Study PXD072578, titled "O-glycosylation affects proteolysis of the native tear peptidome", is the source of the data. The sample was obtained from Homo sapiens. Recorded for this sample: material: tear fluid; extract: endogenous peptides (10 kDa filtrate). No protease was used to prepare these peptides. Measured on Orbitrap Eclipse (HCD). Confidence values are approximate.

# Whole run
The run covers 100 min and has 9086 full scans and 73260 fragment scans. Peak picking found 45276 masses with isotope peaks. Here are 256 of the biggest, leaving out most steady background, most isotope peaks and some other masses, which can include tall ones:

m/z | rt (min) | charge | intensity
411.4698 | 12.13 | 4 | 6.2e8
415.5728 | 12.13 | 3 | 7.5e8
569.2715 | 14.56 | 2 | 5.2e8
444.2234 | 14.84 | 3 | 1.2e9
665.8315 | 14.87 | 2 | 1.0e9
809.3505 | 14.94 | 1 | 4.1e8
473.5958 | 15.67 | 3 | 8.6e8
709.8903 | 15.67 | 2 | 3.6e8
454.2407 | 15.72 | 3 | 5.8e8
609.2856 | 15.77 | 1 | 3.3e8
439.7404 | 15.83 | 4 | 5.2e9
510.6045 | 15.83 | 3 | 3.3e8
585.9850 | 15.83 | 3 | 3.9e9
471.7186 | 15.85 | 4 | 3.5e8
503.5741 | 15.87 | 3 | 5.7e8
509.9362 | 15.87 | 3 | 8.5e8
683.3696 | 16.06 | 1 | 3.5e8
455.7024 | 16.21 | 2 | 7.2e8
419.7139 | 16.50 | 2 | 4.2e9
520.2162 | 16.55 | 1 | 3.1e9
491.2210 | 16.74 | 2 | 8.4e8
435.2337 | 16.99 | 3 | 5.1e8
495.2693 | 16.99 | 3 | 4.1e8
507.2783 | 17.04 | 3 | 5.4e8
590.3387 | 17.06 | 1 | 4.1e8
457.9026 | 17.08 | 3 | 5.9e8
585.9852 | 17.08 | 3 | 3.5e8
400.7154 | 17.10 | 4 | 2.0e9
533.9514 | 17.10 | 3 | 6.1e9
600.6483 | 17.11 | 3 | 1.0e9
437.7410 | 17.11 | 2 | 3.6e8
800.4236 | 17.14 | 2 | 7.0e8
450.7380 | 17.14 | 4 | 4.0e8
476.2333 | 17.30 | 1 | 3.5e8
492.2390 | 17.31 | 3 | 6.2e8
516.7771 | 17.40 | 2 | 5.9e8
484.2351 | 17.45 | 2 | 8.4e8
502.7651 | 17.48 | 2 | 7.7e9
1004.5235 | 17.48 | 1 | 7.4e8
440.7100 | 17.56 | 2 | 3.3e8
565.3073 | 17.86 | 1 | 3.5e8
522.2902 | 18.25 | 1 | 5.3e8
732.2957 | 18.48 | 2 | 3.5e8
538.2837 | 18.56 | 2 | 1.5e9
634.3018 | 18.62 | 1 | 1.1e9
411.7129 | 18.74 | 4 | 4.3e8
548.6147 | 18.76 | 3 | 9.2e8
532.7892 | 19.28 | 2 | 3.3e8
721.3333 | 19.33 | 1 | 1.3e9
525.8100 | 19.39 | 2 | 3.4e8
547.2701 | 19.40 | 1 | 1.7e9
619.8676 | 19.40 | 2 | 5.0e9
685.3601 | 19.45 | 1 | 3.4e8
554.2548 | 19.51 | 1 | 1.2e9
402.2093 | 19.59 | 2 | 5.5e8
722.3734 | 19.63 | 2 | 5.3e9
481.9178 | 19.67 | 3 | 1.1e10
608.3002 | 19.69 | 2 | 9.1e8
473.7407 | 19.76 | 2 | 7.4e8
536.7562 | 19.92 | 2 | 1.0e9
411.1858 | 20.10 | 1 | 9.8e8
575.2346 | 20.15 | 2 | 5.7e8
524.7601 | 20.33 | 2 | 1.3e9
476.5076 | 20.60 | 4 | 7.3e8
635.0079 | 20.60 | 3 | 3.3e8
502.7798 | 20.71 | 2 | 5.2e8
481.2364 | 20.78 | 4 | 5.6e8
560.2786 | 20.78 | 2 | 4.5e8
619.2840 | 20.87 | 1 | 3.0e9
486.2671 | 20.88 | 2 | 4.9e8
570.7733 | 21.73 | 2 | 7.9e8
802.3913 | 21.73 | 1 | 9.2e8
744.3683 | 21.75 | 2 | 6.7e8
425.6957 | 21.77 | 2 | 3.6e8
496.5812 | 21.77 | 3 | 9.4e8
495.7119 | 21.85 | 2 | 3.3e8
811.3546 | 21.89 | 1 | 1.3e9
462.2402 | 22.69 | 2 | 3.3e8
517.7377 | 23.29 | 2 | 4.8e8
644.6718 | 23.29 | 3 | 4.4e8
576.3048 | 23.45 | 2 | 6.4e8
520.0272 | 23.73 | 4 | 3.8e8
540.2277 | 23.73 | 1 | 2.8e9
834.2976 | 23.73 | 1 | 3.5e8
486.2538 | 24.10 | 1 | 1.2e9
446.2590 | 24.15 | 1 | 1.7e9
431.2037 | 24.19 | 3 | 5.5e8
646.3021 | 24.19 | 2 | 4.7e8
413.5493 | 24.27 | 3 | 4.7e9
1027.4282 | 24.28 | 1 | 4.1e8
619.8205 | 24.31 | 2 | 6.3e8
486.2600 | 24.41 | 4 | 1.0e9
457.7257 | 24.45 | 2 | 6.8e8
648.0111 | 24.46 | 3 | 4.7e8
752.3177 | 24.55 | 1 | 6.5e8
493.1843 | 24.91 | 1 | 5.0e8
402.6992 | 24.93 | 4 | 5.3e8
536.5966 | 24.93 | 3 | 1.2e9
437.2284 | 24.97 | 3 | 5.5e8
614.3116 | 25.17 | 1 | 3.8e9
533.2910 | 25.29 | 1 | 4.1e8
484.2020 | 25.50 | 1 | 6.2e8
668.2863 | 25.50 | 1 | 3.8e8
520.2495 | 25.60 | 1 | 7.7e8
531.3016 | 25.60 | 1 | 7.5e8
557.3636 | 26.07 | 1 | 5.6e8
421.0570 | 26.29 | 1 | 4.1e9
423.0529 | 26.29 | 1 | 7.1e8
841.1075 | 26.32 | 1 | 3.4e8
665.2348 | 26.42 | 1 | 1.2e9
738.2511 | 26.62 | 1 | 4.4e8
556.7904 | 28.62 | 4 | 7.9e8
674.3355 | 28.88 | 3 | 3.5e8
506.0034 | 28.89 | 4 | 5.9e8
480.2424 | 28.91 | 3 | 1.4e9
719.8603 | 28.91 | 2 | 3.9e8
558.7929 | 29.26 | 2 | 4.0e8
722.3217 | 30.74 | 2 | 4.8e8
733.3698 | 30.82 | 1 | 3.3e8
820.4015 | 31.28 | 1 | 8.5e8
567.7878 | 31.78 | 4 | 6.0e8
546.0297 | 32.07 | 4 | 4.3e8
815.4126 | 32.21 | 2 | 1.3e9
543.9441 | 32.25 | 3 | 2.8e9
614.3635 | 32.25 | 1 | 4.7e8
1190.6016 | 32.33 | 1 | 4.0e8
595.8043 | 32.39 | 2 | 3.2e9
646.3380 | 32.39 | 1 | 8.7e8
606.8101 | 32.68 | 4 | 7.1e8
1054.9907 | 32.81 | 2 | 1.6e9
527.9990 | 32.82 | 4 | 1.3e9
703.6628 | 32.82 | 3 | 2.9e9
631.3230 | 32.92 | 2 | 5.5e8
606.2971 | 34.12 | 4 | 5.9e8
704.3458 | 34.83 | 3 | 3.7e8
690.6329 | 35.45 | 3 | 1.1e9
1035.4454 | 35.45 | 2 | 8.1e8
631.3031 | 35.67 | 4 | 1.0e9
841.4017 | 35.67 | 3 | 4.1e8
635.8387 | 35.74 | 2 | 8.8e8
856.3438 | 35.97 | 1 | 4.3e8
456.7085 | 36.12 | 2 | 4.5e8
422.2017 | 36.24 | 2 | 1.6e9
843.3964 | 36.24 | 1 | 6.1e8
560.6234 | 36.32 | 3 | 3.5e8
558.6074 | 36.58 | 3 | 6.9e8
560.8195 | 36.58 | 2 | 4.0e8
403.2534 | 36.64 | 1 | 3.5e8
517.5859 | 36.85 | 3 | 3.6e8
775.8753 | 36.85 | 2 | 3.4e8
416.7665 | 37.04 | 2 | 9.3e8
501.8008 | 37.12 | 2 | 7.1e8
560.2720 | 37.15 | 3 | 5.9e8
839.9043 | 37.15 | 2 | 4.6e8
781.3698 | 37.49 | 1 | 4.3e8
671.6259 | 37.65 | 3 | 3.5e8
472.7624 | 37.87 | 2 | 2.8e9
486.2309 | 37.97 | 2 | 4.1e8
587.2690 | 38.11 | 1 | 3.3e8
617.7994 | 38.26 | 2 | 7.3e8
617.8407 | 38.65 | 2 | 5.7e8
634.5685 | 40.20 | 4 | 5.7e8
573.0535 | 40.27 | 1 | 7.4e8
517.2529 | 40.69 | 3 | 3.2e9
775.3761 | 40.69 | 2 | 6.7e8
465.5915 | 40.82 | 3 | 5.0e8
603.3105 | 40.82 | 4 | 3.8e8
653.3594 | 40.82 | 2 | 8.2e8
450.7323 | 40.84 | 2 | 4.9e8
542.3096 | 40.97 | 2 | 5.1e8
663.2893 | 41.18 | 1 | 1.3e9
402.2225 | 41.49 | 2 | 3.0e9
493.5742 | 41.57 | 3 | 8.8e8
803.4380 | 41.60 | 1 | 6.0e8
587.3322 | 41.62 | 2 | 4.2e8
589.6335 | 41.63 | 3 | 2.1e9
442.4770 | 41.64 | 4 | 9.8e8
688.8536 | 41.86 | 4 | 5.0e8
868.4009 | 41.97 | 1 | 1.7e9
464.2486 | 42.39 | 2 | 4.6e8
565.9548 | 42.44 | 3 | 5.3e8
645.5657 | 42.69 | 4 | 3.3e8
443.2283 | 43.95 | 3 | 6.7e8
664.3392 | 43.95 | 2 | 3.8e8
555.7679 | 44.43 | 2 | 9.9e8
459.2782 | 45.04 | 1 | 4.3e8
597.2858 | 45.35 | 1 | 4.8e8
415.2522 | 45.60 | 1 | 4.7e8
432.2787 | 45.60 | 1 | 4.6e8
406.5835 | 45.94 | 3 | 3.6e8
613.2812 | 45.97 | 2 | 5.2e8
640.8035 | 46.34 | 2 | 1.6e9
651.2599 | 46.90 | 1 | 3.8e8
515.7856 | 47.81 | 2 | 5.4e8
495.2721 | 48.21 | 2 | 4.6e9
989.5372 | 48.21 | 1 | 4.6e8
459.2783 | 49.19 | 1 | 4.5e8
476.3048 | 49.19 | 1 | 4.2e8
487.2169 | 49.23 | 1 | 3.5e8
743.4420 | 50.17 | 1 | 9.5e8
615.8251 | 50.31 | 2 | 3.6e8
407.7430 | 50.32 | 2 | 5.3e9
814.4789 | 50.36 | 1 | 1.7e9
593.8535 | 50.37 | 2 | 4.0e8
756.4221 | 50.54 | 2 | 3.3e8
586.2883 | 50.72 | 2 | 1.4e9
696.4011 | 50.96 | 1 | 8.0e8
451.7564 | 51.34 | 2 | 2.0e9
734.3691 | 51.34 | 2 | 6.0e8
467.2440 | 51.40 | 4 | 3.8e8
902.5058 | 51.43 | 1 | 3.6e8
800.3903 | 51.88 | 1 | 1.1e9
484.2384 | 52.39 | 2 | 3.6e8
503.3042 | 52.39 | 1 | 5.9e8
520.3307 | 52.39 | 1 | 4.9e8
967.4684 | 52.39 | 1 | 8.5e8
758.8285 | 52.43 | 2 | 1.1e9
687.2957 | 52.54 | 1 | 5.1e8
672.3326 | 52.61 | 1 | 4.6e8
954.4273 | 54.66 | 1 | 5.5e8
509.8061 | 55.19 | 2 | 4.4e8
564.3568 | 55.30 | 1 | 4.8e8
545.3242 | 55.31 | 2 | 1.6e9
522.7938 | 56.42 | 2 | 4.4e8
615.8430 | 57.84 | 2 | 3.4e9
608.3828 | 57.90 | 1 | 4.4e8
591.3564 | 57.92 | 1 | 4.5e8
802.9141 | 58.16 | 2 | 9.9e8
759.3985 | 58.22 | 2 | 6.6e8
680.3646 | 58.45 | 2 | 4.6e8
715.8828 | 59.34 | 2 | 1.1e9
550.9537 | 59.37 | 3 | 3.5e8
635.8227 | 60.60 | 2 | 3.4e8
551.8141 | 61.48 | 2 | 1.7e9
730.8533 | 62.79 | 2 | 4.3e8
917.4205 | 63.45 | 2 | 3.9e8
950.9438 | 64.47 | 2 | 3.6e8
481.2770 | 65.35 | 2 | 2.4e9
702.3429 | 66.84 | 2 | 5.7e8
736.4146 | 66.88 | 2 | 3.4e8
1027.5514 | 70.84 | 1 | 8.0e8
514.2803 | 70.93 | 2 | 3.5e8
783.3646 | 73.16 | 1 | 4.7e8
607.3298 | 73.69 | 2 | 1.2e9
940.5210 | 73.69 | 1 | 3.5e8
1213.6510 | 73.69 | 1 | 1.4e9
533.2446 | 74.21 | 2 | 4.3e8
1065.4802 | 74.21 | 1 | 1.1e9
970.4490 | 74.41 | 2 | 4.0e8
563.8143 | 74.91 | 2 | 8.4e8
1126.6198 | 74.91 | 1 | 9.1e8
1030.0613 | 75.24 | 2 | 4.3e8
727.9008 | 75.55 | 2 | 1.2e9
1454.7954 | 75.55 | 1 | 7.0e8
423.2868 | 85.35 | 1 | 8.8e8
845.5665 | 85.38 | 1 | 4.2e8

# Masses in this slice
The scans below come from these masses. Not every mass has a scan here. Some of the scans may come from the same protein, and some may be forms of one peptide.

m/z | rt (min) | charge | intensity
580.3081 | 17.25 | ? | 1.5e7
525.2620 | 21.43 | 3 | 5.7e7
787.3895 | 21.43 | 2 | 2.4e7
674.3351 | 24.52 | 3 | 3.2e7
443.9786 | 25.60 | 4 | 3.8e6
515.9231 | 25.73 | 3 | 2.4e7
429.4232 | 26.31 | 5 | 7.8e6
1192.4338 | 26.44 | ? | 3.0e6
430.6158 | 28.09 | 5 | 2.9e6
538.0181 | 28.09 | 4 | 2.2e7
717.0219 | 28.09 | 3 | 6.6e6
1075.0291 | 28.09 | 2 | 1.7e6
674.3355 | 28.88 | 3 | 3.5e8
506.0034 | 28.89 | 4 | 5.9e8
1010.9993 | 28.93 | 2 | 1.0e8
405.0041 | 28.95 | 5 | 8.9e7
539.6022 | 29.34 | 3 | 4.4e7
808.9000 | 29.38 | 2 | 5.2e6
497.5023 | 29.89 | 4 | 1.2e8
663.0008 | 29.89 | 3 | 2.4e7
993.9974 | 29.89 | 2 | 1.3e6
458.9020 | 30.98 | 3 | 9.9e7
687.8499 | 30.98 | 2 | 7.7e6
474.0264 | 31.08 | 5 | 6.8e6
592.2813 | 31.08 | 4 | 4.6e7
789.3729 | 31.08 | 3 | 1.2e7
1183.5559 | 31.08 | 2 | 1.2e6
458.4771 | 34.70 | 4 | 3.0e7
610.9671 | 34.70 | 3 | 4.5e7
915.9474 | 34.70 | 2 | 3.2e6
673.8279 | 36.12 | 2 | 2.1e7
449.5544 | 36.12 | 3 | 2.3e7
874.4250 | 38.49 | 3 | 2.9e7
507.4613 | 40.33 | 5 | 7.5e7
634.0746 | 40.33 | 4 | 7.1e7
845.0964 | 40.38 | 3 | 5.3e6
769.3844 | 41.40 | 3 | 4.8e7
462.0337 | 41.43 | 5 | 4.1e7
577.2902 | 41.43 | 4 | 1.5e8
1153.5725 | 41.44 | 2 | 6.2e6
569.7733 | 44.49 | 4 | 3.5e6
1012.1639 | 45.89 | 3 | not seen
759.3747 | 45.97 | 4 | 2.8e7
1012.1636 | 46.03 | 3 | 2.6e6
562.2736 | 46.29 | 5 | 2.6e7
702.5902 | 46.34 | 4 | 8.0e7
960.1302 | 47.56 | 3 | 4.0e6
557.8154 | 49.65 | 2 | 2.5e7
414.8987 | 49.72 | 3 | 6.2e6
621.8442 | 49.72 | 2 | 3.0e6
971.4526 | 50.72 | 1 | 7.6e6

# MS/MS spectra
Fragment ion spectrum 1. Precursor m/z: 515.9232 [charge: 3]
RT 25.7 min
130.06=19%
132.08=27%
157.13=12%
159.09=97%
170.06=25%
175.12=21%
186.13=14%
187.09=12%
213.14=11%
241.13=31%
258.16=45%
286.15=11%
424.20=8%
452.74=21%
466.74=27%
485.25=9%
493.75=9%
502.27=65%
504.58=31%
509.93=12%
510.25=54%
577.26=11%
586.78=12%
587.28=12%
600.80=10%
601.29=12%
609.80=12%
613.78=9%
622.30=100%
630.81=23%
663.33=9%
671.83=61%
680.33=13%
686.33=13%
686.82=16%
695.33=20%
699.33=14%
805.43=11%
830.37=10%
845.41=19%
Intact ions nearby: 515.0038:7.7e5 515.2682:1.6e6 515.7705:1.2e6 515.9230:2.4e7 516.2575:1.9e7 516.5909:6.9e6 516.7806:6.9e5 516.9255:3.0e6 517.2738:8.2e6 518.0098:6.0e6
Suggested sequence: WVAWRNRC(cam)QNR [99%]
Explained peaks: 159.09 imm W, 175.12 y1, 258.16 a2, 286.15 b2, 424.20 y6(2+), 485.25 b7(2+), 509.93 p-18(3+), 510.25 p-17(3+), 577.26 y4, 586.78 y8-17(2+), 587.28 RNRC(cam) internal, 622.30 y9-17(2+), 630.81 y9(2+), 671.83 y10-17(2+), 680.33 y10(2+), 686.33 b10(2+), 830.37 y6-17

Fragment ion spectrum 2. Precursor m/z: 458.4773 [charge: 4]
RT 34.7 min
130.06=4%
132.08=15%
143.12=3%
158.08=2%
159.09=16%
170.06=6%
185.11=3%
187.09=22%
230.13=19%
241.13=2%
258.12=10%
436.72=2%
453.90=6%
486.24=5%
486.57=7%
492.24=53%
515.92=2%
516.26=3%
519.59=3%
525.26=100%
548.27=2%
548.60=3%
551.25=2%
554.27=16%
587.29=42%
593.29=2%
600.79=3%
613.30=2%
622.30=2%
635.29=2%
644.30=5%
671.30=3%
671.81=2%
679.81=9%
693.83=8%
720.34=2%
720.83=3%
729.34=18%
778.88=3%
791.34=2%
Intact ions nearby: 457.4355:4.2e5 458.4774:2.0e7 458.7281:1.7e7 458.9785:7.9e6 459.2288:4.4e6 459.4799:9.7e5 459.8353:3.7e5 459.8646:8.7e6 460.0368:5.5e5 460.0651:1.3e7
Suggested sequence: AWVAWRNRC(cam)QNRDV [90%]
Explained peaks: 159.09 imm W, 230.13 a2, 258.12 b2, 486.24 y4-17, 492.24 y11(3+), 525.26 y12(3+), 587.29 y13(3+), 600.79 b9(2+), 613.30 y5-18, 693.83 y10-17(2+), 729.34 y11-17(2+), 778.88 y12-17(2+), 791.34 y6

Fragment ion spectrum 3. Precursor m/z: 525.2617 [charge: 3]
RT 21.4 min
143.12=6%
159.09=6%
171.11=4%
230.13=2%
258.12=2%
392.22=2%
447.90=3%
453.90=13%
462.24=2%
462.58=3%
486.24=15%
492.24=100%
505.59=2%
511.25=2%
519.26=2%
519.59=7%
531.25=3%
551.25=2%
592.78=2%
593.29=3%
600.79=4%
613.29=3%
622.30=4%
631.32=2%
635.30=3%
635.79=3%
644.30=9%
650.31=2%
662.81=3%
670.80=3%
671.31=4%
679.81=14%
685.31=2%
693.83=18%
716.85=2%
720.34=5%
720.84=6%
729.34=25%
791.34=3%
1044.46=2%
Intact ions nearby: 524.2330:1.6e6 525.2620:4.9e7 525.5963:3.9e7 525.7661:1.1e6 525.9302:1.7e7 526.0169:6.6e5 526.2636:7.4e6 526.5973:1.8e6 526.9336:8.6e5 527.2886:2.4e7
Suggested sequence: VAWRNRC(cam)QNRDV [90%]
Explained peaks: 143.12 a2, 159.09 imm W, 171.11 b2, 392.22 b6(2+), 486.24 y4-17, 492.24 y11(3+), 519.26 p-18(3+), 519.59 p-17(3+), 531.25 y8(2+), 593.29 b9(2+), 600.79 y9-17(2+), 613.29 y5-18, 631.32 y5, 662.81 b10-17(2+), 693.83 y10-17(2+), 720.34 b11-17(2+), 720.84 b11-17(2+)+i, 729.34 y11-17(2+), 791.34 y6, 1044.46 y8-17

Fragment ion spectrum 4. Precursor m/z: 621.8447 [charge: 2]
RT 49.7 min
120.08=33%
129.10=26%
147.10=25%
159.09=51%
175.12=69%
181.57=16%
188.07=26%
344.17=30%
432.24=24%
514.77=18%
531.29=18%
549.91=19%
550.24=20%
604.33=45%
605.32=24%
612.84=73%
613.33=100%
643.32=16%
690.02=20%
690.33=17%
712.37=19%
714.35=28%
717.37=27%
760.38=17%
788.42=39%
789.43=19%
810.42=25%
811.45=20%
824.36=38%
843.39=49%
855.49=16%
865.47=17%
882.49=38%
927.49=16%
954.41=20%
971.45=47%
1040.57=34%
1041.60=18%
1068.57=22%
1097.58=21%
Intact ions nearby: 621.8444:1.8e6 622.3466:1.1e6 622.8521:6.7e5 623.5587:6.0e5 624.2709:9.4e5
Suggested sequence: QGIRAWVAWR [99%]
Explained peaks: 159.09 imm W, 175.12 y1, 344.17 y2-17, 432.24 y3, 531.29 y4, 612.84 p-18(2+), 613.33 p-17(2+), 717.37 y5, 788.42 y6, 811.45 b7, 865.47 b8-17, 882.49 b8, 927.49 y7-17, 1040.57 y8-17, 1068.57 b9, 1097.58 y9-17

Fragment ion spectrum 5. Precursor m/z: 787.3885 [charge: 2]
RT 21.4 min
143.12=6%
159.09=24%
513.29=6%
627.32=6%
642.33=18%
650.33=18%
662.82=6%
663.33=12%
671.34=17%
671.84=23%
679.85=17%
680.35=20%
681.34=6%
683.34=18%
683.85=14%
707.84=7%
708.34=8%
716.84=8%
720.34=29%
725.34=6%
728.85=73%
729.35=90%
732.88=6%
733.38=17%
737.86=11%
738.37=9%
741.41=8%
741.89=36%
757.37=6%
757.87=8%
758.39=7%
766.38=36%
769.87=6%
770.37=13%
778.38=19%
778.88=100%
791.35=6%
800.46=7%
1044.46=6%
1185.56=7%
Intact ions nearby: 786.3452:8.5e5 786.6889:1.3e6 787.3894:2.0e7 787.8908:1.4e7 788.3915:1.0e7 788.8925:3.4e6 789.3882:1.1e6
Suggested sequence: VAWRNRC(cam)QNRDV [99%]
Explained peaks: 143.12 a2, 159.09 imm W, 513.29 b4, 662.82 b10-17(2+), 671.34 b10(2+), 671.84 b10(2+)+i, 720.34 b11-17(2+), 728.85 b11(2+), 729.35 y11-17(2+), 737.86 y11(2+), 778.38 p-18(2+), 778.88 p-17(2+), 791.35 y6, 1044.46 y8-17, 1185.56 b9

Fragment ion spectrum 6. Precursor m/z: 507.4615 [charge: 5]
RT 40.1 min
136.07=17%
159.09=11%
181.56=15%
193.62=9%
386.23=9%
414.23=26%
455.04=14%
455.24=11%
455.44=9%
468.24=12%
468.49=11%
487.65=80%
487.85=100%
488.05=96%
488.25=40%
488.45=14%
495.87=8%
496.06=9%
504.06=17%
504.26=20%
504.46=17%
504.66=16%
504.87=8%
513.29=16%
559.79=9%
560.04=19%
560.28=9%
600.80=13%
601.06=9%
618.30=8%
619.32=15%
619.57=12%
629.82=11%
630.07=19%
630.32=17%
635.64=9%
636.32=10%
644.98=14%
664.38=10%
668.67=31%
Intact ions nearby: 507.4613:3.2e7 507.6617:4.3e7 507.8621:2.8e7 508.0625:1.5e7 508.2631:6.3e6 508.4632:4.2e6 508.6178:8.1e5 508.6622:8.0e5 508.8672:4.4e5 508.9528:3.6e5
Suggested sequence: RAWVAWRNRC(cam)QNRDVRQYV [60%]
Explained peaks: 136.07 imm Y, 159.09 imm W, 386.23 a3, 414.23 b3, 455.24 b7-17(2+), 504.06 p-17(5+), 504.26 p-17(5+)+i, 504.46 p-17(5+)+2i, 504.66 p-17(5+)+3i, 513.29 b4, 664.38 y5

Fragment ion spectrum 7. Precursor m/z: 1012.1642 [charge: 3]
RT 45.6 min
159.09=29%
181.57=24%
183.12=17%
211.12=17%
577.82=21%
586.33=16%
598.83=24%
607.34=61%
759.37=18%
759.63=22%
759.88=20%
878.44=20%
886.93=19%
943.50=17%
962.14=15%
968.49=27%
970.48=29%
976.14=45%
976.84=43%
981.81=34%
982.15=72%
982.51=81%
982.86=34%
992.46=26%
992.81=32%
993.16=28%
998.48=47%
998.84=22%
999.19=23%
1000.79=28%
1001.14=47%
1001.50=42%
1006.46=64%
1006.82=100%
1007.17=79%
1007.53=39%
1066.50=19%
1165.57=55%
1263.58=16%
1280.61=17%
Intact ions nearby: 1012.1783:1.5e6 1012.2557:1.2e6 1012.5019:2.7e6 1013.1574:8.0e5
Suggested sequence: RAWVAWRNRC(cam)QNRDVRQYVQGC(cam)GV [60%]
Explained peaks: 159.09 imm W, 211.12 b2-17, 598.83 b9(2+), 1066.50 y9, 1165.57 y10, 1263.58 y11-17, 1280.61 y11

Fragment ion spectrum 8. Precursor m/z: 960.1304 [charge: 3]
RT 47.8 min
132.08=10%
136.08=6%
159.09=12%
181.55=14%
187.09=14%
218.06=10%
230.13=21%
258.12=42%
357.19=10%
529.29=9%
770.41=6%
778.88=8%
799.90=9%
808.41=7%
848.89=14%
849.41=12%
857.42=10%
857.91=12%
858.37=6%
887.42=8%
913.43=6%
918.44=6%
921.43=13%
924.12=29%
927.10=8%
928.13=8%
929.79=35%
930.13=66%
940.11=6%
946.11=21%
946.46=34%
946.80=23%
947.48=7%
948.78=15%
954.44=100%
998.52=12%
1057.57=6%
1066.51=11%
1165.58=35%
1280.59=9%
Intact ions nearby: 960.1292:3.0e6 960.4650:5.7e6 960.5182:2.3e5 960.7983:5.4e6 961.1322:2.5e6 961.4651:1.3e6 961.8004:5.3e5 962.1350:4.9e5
Suggested sequence: AWVAWRNRC(cam)QNRDVRQYVQGC(cam)GV [90%]
Explained peaks: 136.08 imm Y, 159.09 imm W, 218.06 GC(cam) internal, 230.13 a2, 258.12 b2, 357.19 b3, 770.41 b6, 799.90 b12(2+), 848.89 b13-17(2+), 857.42 b13(2+), 954.44 p-17(3+), 1066.51 y9, 1165.58 y10, 1280.59 y11

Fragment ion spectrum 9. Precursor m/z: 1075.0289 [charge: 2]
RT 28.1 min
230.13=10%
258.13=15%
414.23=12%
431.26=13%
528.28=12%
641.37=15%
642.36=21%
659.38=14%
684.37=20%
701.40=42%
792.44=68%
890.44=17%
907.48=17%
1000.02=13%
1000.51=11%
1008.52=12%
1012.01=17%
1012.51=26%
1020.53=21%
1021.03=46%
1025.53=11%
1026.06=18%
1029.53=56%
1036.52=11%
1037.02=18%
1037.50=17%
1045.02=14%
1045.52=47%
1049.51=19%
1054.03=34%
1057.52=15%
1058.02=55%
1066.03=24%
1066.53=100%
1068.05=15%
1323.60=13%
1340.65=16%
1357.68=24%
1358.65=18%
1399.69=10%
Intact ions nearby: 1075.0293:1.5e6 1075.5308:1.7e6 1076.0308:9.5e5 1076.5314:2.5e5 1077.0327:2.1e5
Suggested sequence: AWRNRC(cam)QNRDVRQYVQ [90%]
Explained peaks: 230.13 a2, 258.13 b2, 414.23 b3, 528.28 b4, 684.37 b5, 792.44 y6, 890.44 y7-17, 907.48 y7, 1066.03 p-18(2+), 1066.53 p-17(2+)

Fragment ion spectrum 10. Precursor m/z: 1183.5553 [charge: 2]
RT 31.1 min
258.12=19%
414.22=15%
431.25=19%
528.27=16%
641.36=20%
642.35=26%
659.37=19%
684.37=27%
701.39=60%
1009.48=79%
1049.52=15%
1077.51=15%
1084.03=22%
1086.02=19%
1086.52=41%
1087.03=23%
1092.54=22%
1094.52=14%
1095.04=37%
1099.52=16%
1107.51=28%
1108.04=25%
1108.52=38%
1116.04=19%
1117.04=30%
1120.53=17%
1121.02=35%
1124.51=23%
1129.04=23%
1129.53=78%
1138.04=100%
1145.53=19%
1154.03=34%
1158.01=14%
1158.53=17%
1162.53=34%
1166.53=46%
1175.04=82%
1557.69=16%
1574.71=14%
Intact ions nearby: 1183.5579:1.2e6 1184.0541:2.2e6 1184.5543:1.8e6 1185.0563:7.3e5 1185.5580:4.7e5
Compared with scan 9, the neutral mass is about 217.05 Da heavier. Shared peaks include that scan's b2, b3, b4 and b5. Shifted by that mass: scan 9's y6 to 1009.48 (y8 here), y7 to 1124.51 (y9 here).
Suggested sequence: AWRNRC(cam)QNRDVRQYVQGC(cam) [90%]
Explained peaks: 258.12 b2, 414.22 b3, 528.27 b4, 684.37 b5, 1009.48 y8, 1086.02 b17-17(2+), 1086.52 b17-17(2+)+i, 1094.52 b17(2+), 1124.51 y9, 1175.04 p-17(2+)

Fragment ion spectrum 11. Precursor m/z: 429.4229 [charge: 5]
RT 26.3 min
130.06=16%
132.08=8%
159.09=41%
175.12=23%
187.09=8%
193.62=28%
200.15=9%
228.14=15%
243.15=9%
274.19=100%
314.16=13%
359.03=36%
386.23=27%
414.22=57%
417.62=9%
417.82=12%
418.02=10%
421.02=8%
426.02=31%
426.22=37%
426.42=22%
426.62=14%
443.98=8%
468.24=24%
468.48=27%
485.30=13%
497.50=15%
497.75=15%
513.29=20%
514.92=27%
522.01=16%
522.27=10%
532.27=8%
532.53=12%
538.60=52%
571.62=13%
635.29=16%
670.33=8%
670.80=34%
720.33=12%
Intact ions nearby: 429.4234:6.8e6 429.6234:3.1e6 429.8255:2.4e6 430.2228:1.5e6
Suggested sequence: RAWVAWRNRC(cam)QNRDVR [90%]
Explained peaks: 159.09 imm W, 175.12 y1, 200.15 a2, 228.14 b2, 274.19 y2, 386.23 a3, 414.22 b3, 426.02 p-17(5+), 426.22 p-17(5+)+i, 426.42 p-17(5+)+2i, 426.62 p-17(5+)+3i, 485.30 a4, 513.29 b4, 670.33 b10-17(2+)

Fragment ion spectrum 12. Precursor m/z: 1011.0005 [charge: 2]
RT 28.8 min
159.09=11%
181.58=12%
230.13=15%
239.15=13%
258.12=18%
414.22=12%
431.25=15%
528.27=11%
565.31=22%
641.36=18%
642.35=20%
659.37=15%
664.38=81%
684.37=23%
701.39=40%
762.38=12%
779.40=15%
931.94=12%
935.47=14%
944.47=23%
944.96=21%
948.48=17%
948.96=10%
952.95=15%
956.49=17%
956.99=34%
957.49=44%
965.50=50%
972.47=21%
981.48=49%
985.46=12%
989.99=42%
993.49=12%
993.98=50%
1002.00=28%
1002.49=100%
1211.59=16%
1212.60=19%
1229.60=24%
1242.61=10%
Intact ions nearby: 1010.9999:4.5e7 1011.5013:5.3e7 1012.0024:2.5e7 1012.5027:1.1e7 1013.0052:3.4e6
Relative to scan 9, this peptide measures about 128.06 Da lighter. Recurring here: scan 9's b2, b3, b4 and b5. Moved by the same mass: scan 9's y6 to 664.38 (y5 here).
Suggested sequence: AWRNRC(cam)QNRDVRQYV [99%]
Explained peaks: 159.09 imm W, 230.13 a2, 258.12 b2, 414.22 b3, 528.27 b4, 565.31 y4, 664.38 y5, 684.37 b5, 762.38 y6-17, 779.40 y6, 972.47 b7, 1002.00 p-18(2+), 1002.49 p-17(2+), 1242.61 b9

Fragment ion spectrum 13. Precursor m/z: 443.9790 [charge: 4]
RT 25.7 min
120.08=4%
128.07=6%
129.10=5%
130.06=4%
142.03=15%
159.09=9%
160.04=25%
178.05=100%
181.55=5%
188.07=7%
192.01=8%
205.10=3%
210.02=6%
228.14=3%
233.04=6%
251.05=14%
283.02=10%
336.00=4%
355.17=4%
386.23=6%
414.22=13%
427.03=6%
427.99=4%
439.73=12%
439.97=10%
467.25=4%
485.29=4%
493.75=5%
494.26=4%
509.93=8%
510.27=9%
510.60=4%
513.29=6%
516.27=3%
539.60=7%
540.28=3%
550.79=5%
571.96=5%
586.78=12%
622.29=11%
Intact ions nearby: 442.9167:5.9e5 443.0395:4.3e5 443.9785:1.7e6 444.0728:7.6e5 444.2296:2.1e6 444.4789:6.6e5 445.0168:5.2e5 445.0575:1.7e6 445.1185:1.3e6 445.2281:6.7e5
Compared with scan 11, the neutral mass is about 370.19 Da lighter. Shared peaks include scan 11's b2, b3 and b4.
Suggested sequence: RAWVAWRNRC(cam)QNR [90%]
Explained peaks: 159.09 imm W, 228.14 b2, 386.23 a3, 414.22 b3, 439.73 p-17(4+), 439.97 p-17(4+)+i, 493.75 y7-17(2+), 513.29 b4, 539.60 y12(3+), 586.78 y8-17(2+), 622.29 y9-17(2+)

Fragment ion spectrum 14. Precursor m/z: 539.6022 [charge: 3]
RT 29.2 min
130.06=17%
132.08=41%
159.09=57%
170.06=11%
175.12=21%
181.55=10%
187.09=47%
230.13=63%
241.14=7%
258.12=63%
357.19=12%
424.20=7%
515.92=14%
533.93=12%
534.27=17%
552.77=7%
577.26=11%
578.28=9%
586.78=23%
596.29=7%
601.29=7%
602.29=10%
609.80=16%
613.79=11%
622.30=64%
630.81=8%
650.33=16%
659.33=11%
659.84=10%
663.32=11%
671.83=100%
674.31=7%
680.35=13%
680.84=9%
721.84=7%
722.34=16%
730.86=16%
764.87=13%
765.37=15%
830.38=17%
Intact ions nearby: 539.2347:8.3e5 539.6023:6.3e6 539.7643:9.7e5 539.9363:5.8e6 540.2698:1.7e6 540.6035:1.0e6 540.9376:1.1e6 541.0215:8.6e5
Against scan 1, the neutral mass is about 71.04 Da heavier. Shared peaks include scan 1's y1, y4, y6(2+) and y9(2+). Moved by the same mass, divided by the ion's charge: that scan's b2 to 357.19 (b3 here), b10(2+) to 721.84 (b11(2+) here).
Suggested sequence: AWVAWRNRC(cam)QNR [90%]
Explained peaks: 159.09 imm W, 175.12 y1, 230.13 a2, 258.12 b2, 357.19 b3, 424.20 y6(2+), 515.92 y11(3+), 533.93 p-17(3+), 534.27 p-17(3+)+i, 577.26 y4, 586.78 y8-17(2+), 596.29 b5-18, 622.30 y9-17(2+), 630.81 y9(2+), 671.83 y10-17(2+), 680.35 y10(2+), 721.84 b11(2+), 764.87 y11-17(2+), 765.37 y11-17(2+)+i, 830.38 y6-17

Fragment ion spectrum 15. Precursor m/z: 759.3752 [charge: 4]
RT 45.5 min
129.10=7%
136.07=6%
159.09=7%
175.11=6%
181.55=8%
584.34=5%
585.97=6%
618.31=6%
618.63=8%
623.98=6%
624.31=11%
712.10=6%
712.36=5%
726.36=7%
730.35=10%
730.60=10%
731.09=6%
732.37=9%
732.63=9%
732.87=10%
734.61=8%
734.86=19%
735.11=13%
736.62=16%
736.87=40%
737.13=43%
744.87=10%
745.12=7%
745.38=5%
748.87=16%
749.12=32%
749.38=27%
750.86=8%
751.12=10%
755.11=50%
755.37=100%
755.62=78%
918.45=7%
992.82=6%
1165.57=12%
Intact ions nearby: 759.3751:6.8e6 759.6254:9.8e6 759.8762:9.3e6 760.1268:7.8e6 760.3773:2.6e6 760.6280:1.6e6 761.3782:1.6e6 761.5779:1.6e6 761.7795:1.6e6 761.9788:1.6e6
Suggested sequence: RAWVAWRNRC(cam)QNRDVRQYVQGC(cam)GV [60%]
Explained peaks: 136.07 imm Y, 159.09 imm W, 175.11 y2, 584.34 b5, 623.98 b14(3+), 624.31 b14(3+)+i, 755.11 p-17(4+), 1165.57 y10

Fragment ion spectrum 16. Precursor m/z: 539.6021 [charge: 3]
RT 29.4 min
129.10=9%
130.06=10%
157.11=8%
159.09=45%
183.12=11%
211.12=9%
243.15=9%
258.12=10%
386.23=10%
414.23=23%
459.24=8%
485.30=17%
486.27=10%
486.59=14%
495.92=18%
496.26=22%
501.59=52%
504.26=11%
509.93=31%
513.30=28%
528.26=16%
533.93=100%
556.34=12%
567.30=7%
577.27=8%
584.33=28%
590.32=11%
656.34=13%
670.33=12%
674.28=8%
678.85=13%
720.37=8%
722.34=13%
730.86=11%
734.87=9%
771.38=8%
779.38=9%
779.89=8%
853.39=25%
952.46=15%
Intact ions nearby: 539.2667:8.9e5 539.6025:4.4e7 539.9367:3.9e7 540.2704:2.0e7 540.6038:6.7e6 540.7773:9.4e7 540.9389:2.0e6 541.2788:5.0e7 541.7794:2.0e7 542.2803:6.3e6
Suggested sequence: RAWVAWRNRC(cam)QN [90%]
Explained peaks: 159.09 imm W, 211.12 b2-17, 258.12 AW internal, 386.23 a3, 414.23 b3, 485.30 a4, 513.30 b4, 533.93 p-17(3+), 556.34 a5, 567.30 b5-17, 584.33 b5, 590.32 b9-17(2+), 670.33 b10-17(2+), 678.85 b10(2+), 722.34 y11-17(2+), 730.86 y11(2+)

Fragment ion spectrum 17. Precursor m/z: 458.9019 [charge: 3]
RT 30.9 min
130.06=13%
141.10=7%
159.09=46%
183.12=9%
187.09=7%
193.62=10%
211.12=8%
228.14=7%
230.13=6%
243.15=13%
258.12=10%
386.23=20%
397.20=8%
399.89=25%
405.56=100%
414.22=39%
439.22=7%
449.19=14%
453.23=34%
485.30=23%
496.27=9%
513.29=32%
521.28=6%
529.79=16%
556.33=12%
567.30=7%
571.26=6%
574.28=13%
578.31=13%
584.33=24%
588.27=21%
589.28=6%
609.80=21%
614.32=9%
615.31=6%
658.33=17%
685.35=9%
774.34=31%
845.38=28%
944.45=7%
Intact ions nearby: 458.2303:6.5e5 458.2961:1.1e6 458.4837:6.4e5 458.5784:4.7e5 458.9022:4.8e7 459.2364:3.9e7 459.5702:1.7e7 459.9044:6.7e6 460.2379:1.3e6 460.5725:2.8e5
Against scan 16, the neutral mass is about 242.10 Da lighter. Shared peaks include that scan's b3, b4 and b5. Moved by the same mass, divided by the ion's charge: that scan's y11(2+) to 609.80 (y9(2+) here).
Suggested sequence: RAWVAWRNRC(cam) [99%]
Explained peaks: 159.09 imm W, 211.12 b2-17, 228.14 b2, 230.13 AW-28 internal, 258.12 AW internal, 386.23 a3, 397.20 b3-17, 414.22 b3, 449.19 y3, 453.23 p-17(3+), 485.30 a4, 496.27 b4-17, 513.29 b4, 556.33 a5, 567.30 b5-17, 574.28 y8(2+), 584.33 b5, 588.27 y4-17, 609.80 y9(2+), 774.34 y5-17, 845.38 y6-17, 944.45 y7-17

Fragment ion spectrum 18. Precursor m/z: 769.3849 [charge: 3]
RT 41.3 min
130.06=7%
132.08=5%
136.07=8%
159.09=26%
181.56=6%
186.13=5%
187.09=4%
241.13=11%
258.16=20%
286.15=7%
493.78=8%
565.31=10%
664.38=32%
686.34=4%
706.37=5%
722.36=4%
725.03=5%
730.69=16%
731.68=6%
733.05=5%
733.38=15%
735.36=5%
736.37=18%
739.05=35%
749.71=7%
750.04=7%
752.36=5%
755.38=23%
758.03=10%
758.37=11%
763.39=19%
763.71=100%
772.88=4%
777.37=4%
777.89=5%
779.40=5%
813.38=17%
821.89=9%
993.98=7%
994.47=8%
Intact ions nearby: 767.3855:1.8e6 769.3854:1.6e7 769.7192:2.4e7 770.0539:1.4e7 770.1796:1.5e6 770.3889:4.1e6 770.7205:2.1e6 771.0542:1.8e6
Against scan 12, this peptide measures about 285.15 Da heavier. The peaks in common include scan 12's y4, y5 and y6.
Suggested sequence: WVAWRNRC(cam)QNRDVRQYV [90%]
Explained peaks: 136.07 imm Y, 159.09 imm W, 258.16 a2, 286.15 b2, 565.31 y4, 664.38 y5, 755.38 b11-18(2+), 763.39 p-18(3+), 763.71 p-17(3+), 779.40 y6, 813.38 b12-17(2+), 821.89 b12(2+)

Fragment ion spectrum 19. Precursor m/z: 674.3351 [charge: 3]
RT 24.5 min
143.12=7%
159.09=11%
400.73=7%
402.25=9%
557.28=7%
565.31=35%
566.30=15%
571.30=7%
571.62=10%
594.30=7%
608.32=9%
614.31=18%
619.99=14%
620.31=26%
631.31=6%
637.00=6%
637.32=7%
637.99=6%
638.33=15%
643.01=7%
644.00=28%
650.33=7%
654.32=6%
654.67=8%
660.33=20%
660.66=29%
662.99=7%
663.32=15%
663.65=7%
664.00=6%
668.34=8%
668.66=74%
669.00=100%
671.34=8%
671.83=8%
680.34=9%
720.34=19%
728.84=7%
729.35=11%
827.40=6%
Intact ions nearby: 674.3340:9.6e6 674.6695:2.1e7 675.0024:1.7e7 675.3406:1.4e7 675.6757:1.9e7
Suggested sequence: VAWRNRC(cam)QNRDVRQY [60%]
Explained peaks: 143.12 a2, 159.09 imm W, 565.31 y4, 668.34 p-18(3+), 668.66 p-17(3+), 669.00 p-17(3+)+i, 671.34 b10(2+), 680.34 y5, 720.34 b11-17(2+), 728.84 b11(2+)

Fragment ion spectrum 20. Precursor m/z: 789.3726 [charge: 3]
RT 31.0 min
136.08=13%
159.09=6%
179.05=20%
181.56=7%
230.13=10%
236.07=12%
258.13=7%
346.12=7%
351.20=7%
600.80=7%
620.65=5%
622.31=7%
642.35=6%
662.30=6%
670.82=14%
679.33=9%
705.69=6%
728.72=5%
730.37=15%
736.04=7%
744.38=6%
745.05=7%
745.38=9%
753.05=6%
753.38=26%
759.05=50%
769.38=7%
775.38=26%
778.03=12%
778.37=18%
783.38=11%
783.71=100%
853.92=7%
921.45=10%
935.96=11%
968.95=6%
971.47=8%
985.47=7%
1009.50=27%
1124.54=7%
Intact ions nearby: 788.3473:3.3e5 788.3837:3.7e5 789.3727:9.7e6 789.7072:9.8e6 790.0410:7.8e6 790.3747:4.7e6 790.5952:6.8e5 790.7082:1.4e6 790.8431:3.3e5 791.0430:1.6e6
Suggested sequence: AWRNRC(cam)QNRDVRQYVQGC(cam) [60%]
Explained peaks: 136.08 imm Y, 159.09 imm W, 179.05 y1, 230.13 a2, 236.07 y2, 258.13 b2, 346.12 y3-18, 670.82 b10-17(2+), 679.33 b10(2+), 783.38 p-18(3+), 783.71 p-17(3+), 1009.50 y8

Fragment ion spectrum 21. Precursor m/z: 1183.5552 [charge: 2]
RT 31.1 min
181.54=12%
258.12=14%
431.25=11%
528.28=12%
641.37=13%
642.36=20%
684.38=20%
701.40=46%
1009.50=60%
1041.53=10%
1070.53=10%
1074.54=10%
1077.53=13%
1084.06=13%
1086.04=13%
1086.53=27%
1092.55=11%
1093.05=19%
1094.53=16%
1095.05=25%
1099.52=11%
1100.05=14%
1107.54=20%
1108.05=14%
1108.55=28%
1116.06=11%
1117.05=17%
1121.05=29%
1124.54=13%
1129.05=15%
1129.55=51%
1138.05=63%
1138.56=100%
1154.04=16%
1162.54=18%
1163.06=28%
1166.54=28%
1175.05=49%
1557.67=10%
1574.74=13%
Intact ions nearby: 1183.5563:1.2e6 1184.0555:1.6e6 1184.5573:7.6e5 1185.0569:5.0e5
The same precursor as scan 10 and at about the same time. The peaks in common include that scan's b2, b4, b5, b17(2+) and y8.
Suggested sequence: AWRNRC(cam)QNRDVRQYVQGC(cam) [90%]
Explained peaks: 258.12 b2, 528.28 b4, 684.38 b5, 1009.50 y8, 1086.04 b17-17(2+), 1086.53 b8, 1094.53 b17(2+), 1124.54 y9, 1175.05 p-17(2+)

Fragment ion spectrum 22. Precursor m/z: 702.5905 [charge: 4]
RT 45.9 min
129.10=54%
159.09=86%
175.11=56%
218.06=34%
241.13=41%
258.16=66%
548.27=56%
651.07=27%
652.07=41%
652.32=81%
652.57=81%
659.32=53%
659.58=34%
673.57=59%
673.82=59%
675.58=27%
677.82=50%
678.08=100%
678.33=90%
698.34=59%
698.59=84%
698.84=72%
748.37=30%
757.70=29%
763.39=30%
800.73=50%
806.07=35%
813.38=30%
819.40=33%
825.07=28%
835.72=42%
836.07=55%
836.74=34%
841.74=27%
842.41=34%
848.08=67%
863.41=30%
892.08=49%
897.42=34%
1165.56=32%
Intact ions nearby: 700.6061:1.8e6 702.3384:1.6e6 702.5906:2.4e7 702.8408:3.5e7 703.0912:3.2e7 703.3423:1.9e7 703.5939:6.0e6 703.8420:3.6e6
Suggested sequence: WVAWRNRC(cam)QNRDVRQYVQGC(cam)GV [90%]
Explained peaks: 159.09 imm W, 175.11 y2, 258.16 a2, 548.27 b12(3+), 677.82 b10-17(2+), 698.34 p-17(4+), 698.59 p-17(4+)+i, 698.84 p-17(4+)+2i, 763.39 b17(3+), 806.07 b18(3+), 813.38 b12-17(2+), 825.07 b19(3+), 897.42 b21(3+), 1165.56 y10

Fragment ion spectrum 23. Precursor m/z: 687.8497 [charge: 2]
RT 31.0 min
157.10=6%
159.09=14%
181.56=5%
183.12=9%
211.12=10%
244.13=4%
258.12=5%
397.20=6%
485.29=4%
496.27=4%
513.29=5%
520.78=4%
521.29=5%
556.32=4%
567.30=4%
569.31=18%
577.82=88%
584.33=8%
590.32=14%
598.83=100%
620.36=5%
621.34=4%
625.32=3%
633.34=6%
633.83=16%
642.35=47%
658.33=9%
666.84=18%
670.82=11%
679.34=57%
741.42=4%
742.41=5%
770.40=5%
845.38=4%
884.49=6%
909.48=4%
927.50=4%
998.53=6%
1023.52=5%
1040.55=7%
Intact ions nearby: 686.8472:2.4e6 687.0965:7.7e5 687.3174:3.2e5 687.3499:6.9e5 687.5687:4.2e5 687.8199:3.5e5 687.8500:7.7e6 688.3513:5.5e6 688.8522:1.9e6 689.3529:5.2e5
Suggested sequence: RAWVAWRNRC(cam) [98%]
Explained peaks: 159.09 imm W, 211.12 b2-17, 397.20 b3-17, 496.27 b4-17, 513.29 b4, 520.78 b8(2+), 567.30 b5-17, 584.33 b5, 590.32 b9-17(2+), 598.83 b9(2+), 679.34 p-17(2+), 742.41 a6, 770.40 b6, 845.38 y6-17, 909.48 b7-17, 1023.52 b8-17, 1040.55 b8

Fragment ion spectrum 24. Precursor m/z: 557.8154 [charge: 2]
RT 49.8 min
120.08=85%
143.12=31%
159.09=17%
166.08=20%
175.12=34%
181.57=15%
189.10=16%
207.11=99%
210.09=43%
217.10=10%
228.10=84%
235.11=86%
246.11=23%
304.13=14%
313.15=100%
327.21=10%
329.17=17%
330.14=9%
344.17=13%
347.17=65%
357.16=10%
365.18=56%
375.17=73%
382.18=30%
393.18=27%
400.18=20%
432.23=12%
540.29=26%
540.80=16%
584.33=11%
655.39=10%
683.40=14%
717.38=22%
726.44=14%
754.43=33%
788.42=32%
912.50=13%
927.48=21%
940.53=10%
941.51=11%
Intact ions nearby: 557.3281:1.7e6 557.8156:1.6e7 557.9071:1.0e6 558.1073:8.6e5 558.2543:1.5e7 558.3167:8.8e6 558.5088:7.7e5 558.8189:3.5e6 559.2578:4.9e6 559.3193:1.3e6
Relative to scan 4, this peptide measures about 128.06 Da lighter. Recurring here: scan 4's y1, y3, y5 and y6. Moved by the same mass: that scan's b7 to 683.40 (b6 here), b8 to 754.43 (b7 here), b9 to 940.53 (b8 here).
Suggested sequence: GIRAWVAWR [99%]
Explained peaks: 143.12 a2, 159.09 imm W, 175.12 y1, 327.21 b3, 344.17 y2-17, 432.23 y3, 584.33 b5, 683.40 b6, 717.38 y5, 726.44 a7, 754.43 b7, 788.42 y6, 927.48 y7-17, 940.53 b8

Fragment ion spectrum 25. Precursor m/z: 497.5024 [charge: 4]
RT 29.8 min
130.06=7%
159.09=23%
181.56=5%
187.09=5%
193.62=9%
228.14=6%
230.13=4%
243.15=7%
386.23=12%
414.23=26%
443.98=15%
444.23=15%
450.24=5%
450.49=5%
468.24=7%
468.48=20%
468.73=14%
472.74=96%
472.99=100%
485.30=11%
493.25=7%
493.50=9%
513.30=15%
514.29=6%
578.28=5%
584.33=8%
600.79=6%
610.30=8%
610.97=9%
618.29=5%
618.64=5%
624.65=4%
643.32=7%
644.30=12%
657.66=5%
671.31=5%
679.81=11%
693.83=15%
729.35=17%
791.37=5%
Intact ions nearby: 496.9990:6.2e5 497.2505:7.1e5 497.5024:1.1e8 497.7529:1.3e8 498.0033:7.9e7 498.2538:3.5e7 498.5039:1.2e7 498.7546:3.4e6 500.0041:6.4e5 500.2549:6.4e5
Against scan 11, the neutral mass is about 156.10 Da lighter. Shared peaks include scan 11's b2, b3 and b4.
Suggested sequence: RAWVAWRNRC(cam)QNRDV [90%]
Explained peaks: 159.09 imm W, 228.14 b2, 386.23 a3, 414.23 b3, 485.30 a4, 493.25 p-17(4+), 493.50 p-17(4+)+i, 513.30 b4, 584.33 b5, 600.79 y9-17(2+), 610.97 y14(3+), 693.83 y10-17(2+), 729.35 y11-17(2+)

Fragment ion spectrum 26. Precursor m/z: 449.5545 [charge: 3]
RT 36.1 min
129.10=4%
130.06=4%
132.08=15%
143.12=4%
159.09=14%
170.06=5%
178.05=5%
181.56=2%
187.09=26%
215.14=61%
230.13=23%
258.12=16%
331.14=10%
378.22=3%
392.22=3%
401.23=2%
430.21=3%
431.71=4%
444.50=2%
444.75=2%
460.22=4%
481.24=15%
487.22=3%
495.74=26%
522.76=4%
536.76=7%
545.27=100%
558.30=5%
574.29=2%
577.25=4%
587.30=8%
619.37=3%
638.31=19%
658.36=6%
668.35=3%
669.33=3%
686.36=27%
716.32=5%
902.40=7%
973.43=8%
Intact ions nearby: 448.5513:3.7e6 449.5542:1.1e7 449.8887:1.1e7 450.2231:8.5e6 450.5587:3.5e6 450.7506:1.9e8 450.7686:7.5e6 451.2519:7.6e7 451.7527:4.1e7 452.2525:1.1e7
Against scan 14, this peptide measures about 270.14 Da lighter. Recurring here: scan 14's b2. Moved by the same mass, divided by the ion's charge: that scan's y9(2+) to 495.74 (y7(2+) here), y10(2+) to 545.27 (y8(2+) here).
Suggested sequence: AWVAWRNRC(cam)Q [99%]
Explained peaks: 159.09 imm W, 230.13 a2, 258.12 b2, 460.22 y6(2+), 487.22 y7-17(2+), 495.74 y7(2+), 536.76 y8-17(2+), 545.27 y8(2+), 577.25 y4, 638.31 y9(2+), 716.32 y5-17, 902.40 y6-17

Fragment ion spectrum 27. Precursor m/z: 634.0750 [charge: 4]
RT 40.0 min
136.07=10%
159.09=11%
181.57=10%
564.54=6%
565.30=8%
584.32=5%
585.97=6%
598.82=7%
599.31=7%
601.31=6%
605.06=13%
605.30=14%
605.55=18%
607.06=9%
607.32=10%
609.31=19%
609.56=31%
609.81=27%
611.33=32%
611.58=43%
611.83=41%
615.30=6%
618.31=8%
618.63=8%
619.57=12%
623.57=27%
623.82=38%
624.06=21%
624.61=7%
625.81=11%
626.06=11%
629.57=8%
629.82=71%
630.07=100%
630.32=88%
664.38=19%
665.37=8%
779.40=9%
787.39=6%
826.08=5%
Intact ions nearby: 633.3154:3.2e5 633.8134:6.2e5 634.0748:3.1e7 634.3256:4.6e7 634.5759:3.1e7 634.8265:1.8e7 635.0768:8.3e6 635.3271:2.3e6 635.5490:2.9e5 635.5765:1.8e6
Against scan 18, this peptide measures about 227.14 Da heavier. Shared peaks include that scan's y4, y5 and y6.
Suggested sequence: RAWVAWRNRC(cam)QNRDVRQYV [60%]
Explained peaks: 136.07 imm Y, 159.09 imm W, 565.30 y4, 584.32 b5, 629.57 p-18(4+), 629.82 p-17(4+), 630.07 p-17(4+)+i, 630.32 p-17(4+)+2i, 664.38 y5, 779.40 y6

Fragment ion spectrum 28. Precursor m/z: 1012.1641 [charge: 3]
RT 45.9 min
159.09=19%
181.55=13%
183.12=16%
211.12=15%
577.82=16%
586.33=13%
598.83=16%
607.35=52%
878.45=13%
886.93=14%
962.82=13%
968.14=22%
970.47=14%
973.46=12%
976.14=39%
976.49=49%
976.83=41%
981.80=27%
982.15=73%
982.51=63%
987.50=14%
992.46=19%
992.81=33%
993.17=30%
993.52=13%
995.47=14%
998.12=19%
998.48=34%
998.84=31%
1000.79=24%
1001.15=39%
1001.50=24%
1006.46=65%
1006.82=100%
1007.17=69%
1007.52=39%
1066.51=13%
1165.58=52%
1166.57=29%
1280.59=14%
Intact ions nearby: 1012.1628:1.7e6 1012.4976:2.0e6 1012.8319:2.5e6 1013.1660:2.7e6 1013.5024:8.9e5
Compared with scan 8, this peptide measures about 156.10 Da heavier. Shared peaks include scan 8's y9, y10 and y11.
Suggested sequence: RAWVAWRNRC(cam)QNRDVRQYVQGC(cam)GV [60%]
Explained peaks: 159.09 imm W, 211.12 b2-17, 598.83 b9(2+), 976.49 b15-17(2+), 1066.51 y9, 1165.58 y10, 1280.59 y11

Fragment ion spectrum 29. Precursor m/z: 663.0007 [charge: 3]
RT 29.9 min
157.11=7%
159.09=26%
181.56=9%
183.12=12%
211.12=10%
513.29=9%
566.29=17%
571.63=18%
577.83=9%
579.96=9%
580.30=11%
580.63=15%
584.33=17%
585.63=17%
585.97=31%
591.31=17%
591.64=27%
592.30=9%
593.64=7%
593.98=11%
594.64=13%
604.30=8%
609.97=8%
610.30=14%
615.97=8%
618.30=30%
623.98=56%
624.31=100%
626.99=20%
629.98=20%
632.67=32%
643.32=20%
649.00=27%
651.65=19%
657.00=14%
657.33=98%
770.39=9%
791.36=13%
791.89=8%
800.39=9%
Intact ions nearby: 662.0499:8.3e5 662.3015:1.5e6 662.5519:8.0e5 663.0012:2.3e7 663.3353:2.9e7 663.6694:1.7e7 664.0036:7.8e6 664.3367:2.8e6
Against scan 23, this peptide measures about 612.30 Da heavier. The peaks in common include scan 23's b4, b5 and b6.
Suggested sequence: RAWVAWRNRC(cam)QNRDV [90%]
Explained peaks: 159.09 imm W, 211.12 b2-17, 513.29 b4, 584.33 b5, 657.00 p-18(3+), 657.33 p-17(3+), 770.39 b6, 791.36 y6

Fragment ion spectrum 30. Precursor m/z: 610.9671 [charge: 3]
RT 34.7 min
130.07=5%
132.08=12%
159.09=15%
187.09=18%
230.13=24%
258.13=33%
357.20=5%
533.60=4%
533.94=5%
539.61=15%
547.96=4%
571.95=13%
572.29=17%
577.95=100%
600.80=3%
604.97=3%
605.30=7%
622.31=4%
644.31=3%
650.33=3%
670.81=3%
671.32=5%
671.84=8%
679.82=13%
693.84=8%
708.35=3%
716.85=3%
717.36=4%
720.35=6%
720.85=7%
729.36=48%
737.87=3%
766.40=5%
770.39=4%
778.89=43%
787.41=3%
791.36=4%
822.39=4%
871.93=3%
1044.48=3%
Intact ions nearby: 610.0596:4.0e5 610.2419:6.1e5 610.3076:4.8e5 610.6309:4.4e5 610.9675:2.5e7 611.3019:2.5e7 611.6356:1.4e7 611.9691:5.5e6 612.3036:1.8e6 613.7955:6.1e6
Compared with scan 14, this peptide measures about 214.09 Da heavier. The peaks in common include that scan's b2 and b3. Shifted by that mass: scan 14's y4 to 791.36 (y6 here).
Suggested sequence: AWVAWRNRC(cam)QNRDV [90%]
Explained peaks: 159.09 imm W, 230.13 a2, 258.13 b2, 357.20 b3, 600.80 b9(2+), 604.97 p-18(3+), 605.30 p-17(3+), 693.84 y10-17(2+), 729.36 y11-17(2+), 778.89 y12-17(2+), 791.36 y6, 871.93 y13-17(2+), 1044.48 y8-17

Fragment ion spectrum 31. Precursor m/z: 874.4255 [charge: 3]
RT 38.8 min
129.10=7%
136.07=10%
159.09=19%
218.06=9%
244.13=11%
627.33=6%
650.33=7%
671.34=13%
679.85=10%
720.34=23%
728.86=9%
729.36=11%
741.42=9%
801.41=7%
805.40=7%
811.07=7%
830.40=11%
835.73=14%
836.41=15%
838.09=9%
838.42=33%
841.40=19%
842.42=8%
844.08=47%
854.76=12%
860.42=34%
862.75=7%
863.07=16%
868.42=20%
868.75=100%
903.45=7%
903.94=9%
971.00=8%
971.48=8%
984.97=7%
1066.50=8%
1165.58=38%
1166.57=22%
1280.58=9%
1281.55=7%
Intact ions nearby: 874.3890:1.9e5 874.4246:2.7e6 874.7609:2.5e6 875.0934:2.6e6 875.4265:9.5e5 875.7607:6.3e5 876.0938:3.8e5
Against scan 8, this peptide measures about 257.11 Da lighter. Recurring here: scan 8's y9, y10 and y11. Moved by the same mass, divided by the ion's charge: scan 8's b12(2+) to 671.34 (b10(2+) here), b13(2+) to 728.86 (b11(2+) here).
Suggested sequence: VAWRNRC(cam)QNRDVRQYVQGC(cam)GV [60%]
Explained peaks: 136.07 imm Y, 159.09 imm W, 218.06 GC(cam) internal, 627.33 b5, 671.34 b10(2+), 720.34 b11-17(2+), 728.86 b11(2+), 729.36 b11(2+)+i, 841.40 y20(3+), 868.42 p-18(3+), 868.75 p-17(3+), 1066.50 y9, 1165.58 y10, 1280.58 y11

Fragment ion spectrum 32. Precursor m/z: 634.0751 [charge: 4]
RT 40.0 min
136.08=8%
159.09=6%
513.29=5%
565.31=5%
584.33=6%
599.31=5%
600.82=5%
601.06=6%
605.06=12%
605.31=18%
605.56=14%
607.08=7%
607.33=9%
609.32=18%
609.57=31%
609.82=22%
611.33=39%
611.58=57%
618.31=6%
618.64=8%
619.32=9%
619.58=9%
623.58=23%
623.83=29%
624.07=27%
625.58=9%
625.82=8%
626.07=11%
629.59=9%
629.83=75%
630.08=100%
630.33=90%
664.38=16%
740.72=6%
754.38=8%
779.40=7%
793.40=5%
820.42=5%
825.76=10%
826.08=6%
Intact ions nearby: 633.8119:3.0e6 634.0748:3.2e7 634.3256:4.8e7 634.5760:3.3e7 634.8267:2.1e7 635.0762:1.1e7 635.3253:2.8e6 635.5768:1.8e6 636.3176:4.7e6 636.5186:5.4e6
Compared with scan 18, this peptide measures about 227.14 Da heavier. The peaks in common include scan 18's y4, y5 and y6. Shifted by that mass: scan 18's b2 to 513.29 (b4 here).
Suggested sequence: RAWVAWRNRC(cam)QNRDVRQYV [90%]
Explained peaks: 136.08 imm Y, 159.09 imm W, 513.29 b4, 565.31 y4, 584.33 b5, 629.59 p-18(4+), 629.83 p-17(4+), 630.08 p-17(4+)+i, 630.33 p-17(4+)+2i, 664.38 y5, 779.40 y6

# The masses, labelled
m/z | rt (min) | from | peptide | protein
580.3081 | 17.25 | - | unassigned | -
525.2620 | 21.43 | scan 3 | VAWRNRC(cam)QNRDV | LYZ
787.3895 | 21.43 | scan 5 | VAWRNRC(cam)QNRDV | LYZ
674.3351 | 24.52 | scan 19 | VAWRNRC(cam)QNRDVRQY (uncertain) | LYZ, if the peptide is right
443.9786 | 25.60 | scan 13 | RAWVAWRNRC(cam)QNR | LYZ
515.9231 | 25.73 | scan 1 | WVAWRNRC(cam)QNR | LYZ
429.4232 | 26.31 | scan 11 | RAWVAWRNRC(cam)QNRDVR | LYZ
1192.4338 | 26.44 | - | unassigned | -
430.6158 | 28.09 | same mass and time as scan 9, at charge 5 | AWRNRC(cam)QNRDVRQYVQ | LYZ
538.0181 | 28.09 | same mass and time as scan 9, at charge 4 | AWRNRC(cam)QNRDVRQYVQ | LYZ
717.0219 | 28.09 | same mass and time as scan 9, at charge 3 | AWRNRC(cam)QNRDVRQYVQ | LYZ
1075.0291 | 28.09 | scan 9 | AWRNRC(cam)QNRDVRQYVQ | LYZ
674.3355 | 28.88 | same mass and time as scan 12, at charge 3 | AWRNRC(cam)QNRDVRQYV | LYZ
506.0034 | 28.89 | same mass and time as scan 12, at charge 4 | AWRNRC(cam)QNRDVRQYV | LYZ
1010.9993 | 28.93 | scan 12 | AWRNRC(cam)QNRDVRQYV | LYZ
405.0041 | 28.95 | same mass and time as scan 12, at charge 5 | AWRNRC(cam)QNRDVRQYV | LYZ
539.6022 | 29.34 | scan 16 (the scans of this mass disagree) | RAWVAWRNRC(cam)QN | LYZ
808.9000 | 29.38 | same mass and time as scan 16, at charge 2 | RAWVAWRNRC(cam)QN | LYZ
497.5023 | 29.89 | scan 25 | RAWVAWRNRC(cam)QNRDV | LYZ
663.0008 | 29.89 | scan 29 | RAWVAWRNRC(cam)QNRDV | LYZ
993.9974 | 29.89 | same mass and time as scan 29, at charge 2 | RAWVAWRNRC(cam)QNRDV | LYZ
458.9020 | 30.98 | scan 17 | RAWVAWRNRC(cam) | LYZ
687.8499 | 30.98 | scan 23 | RAWVAWRNRC(cam) | LYZ
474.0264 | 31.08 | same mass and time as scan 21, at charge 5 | AWRNRC(cam)QNRDVRQYVQGC(cam) | LYZ
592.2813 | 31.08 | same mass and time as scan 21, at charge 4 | AWRNRC(cam)QNRDVRQYVQGC(cam) | LYZ
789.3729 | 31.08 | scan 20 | AWRNRC(cam)QNRDVRQYVQGC(cam) (uncertain) | LYZ, if the peptide is right
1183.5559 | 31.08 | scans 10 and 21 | AWRNRC(cam)QNRDVRQYVQGC(cam) | LYZ
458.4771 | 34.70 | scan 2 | AWVAWRNRC(cam)QNRDV | LYZ
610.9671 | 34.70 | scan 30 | AWVAWRNRC(cam)QNRDV | LYZ
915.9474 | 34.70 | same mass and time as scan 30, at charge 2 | AWVAWRNRC(cam)QNRDV | LYZ
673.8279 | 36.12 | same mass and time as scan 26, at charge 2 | AWVAWRNRC(cam)Q | LYZ
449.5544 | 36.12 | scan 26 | AWVAWRNRC(cam)Q | LYZ
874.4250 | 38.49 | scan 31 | VAWRNRC(cam)QNRDVRQYVQGC(cam)GV (uncertain) | LYZ, if the peptide is right
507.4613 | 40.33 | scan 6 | RAWVAWRNRC(cam)QNRDVRQYV (uncertain) | LYZ, if the peptide is right
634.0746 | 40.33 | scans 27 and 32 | RAWVAWRNRC(cam)QNRDVRQYV | LYZ
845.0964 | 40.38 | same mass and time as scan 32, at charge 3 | RAWVAWRNRC(cam)QNRDVRQYV | LYZ
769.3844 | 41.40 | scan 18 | WVAWRNRC(cam)QNRDVRQYV | LYZ
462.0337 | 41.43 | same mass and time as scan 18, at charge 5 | WVAWRNRC(cam)QNRDVRQYV | LYZ
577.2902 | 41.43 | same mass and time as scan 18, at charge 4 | WVAWRNRC(cam)QNRDVRQYV | LYZ
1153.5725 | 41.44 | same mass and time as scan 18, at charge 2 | WVAWRNRC(cam)QNRDVRQYV | LYZ
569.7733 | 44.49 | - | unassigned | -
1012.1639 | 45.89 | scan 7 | RAWVAWRNRC(cam)QNRDVRQYVQGC(cam)GV (uncertain) | LYZ, if the peptide is right
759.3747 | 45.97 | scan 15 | RAWVAWRNRC(cam)QNRDVRQYVQGC(cam)GV (uncertain) | LYZ, if the peptide is right
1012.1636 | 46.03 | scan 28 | RAWVAWRNRC(cam)QNRDVRQYVQGC(cam)GV (uncertain) | LYZ, if the peptide is right
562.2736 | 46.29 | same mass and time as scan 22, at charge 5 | WVAWRNRC(cam)QNRDVRQYVQGC(cam)GV | LYZ
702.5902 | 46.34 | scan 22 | WVAWRNRC(cam)QNRDVRQYVQGC(cam)GV | LYZ
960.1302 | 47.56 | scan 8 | AWVAWRNRC(cam)QNRDVRQYVQGC(cam)GV | LYZ
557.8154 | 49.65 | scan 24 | GIRAWVAWR | LYZ
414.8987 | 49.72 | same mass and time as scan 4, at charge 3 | QGIRAWVAWR | LYZ
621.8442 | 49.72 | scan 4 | QGIRAWVAWR | LYZ
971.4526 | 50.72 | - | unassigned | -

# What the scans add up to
- Scans 1, 2, 3, 4, 5, 8, 9, 10, 11, 12, 13, 14, 16, 17, 18, 21, 22, 23, 24, 25, 26, 29, 30 and 32: 19 peptides of Lysozyme C (LYZ, P61626). These scans cover residues 122-148 of its 148 residues. Scans 6, 7, 15, 19, 20, 27, 28 and 31 may belong here too.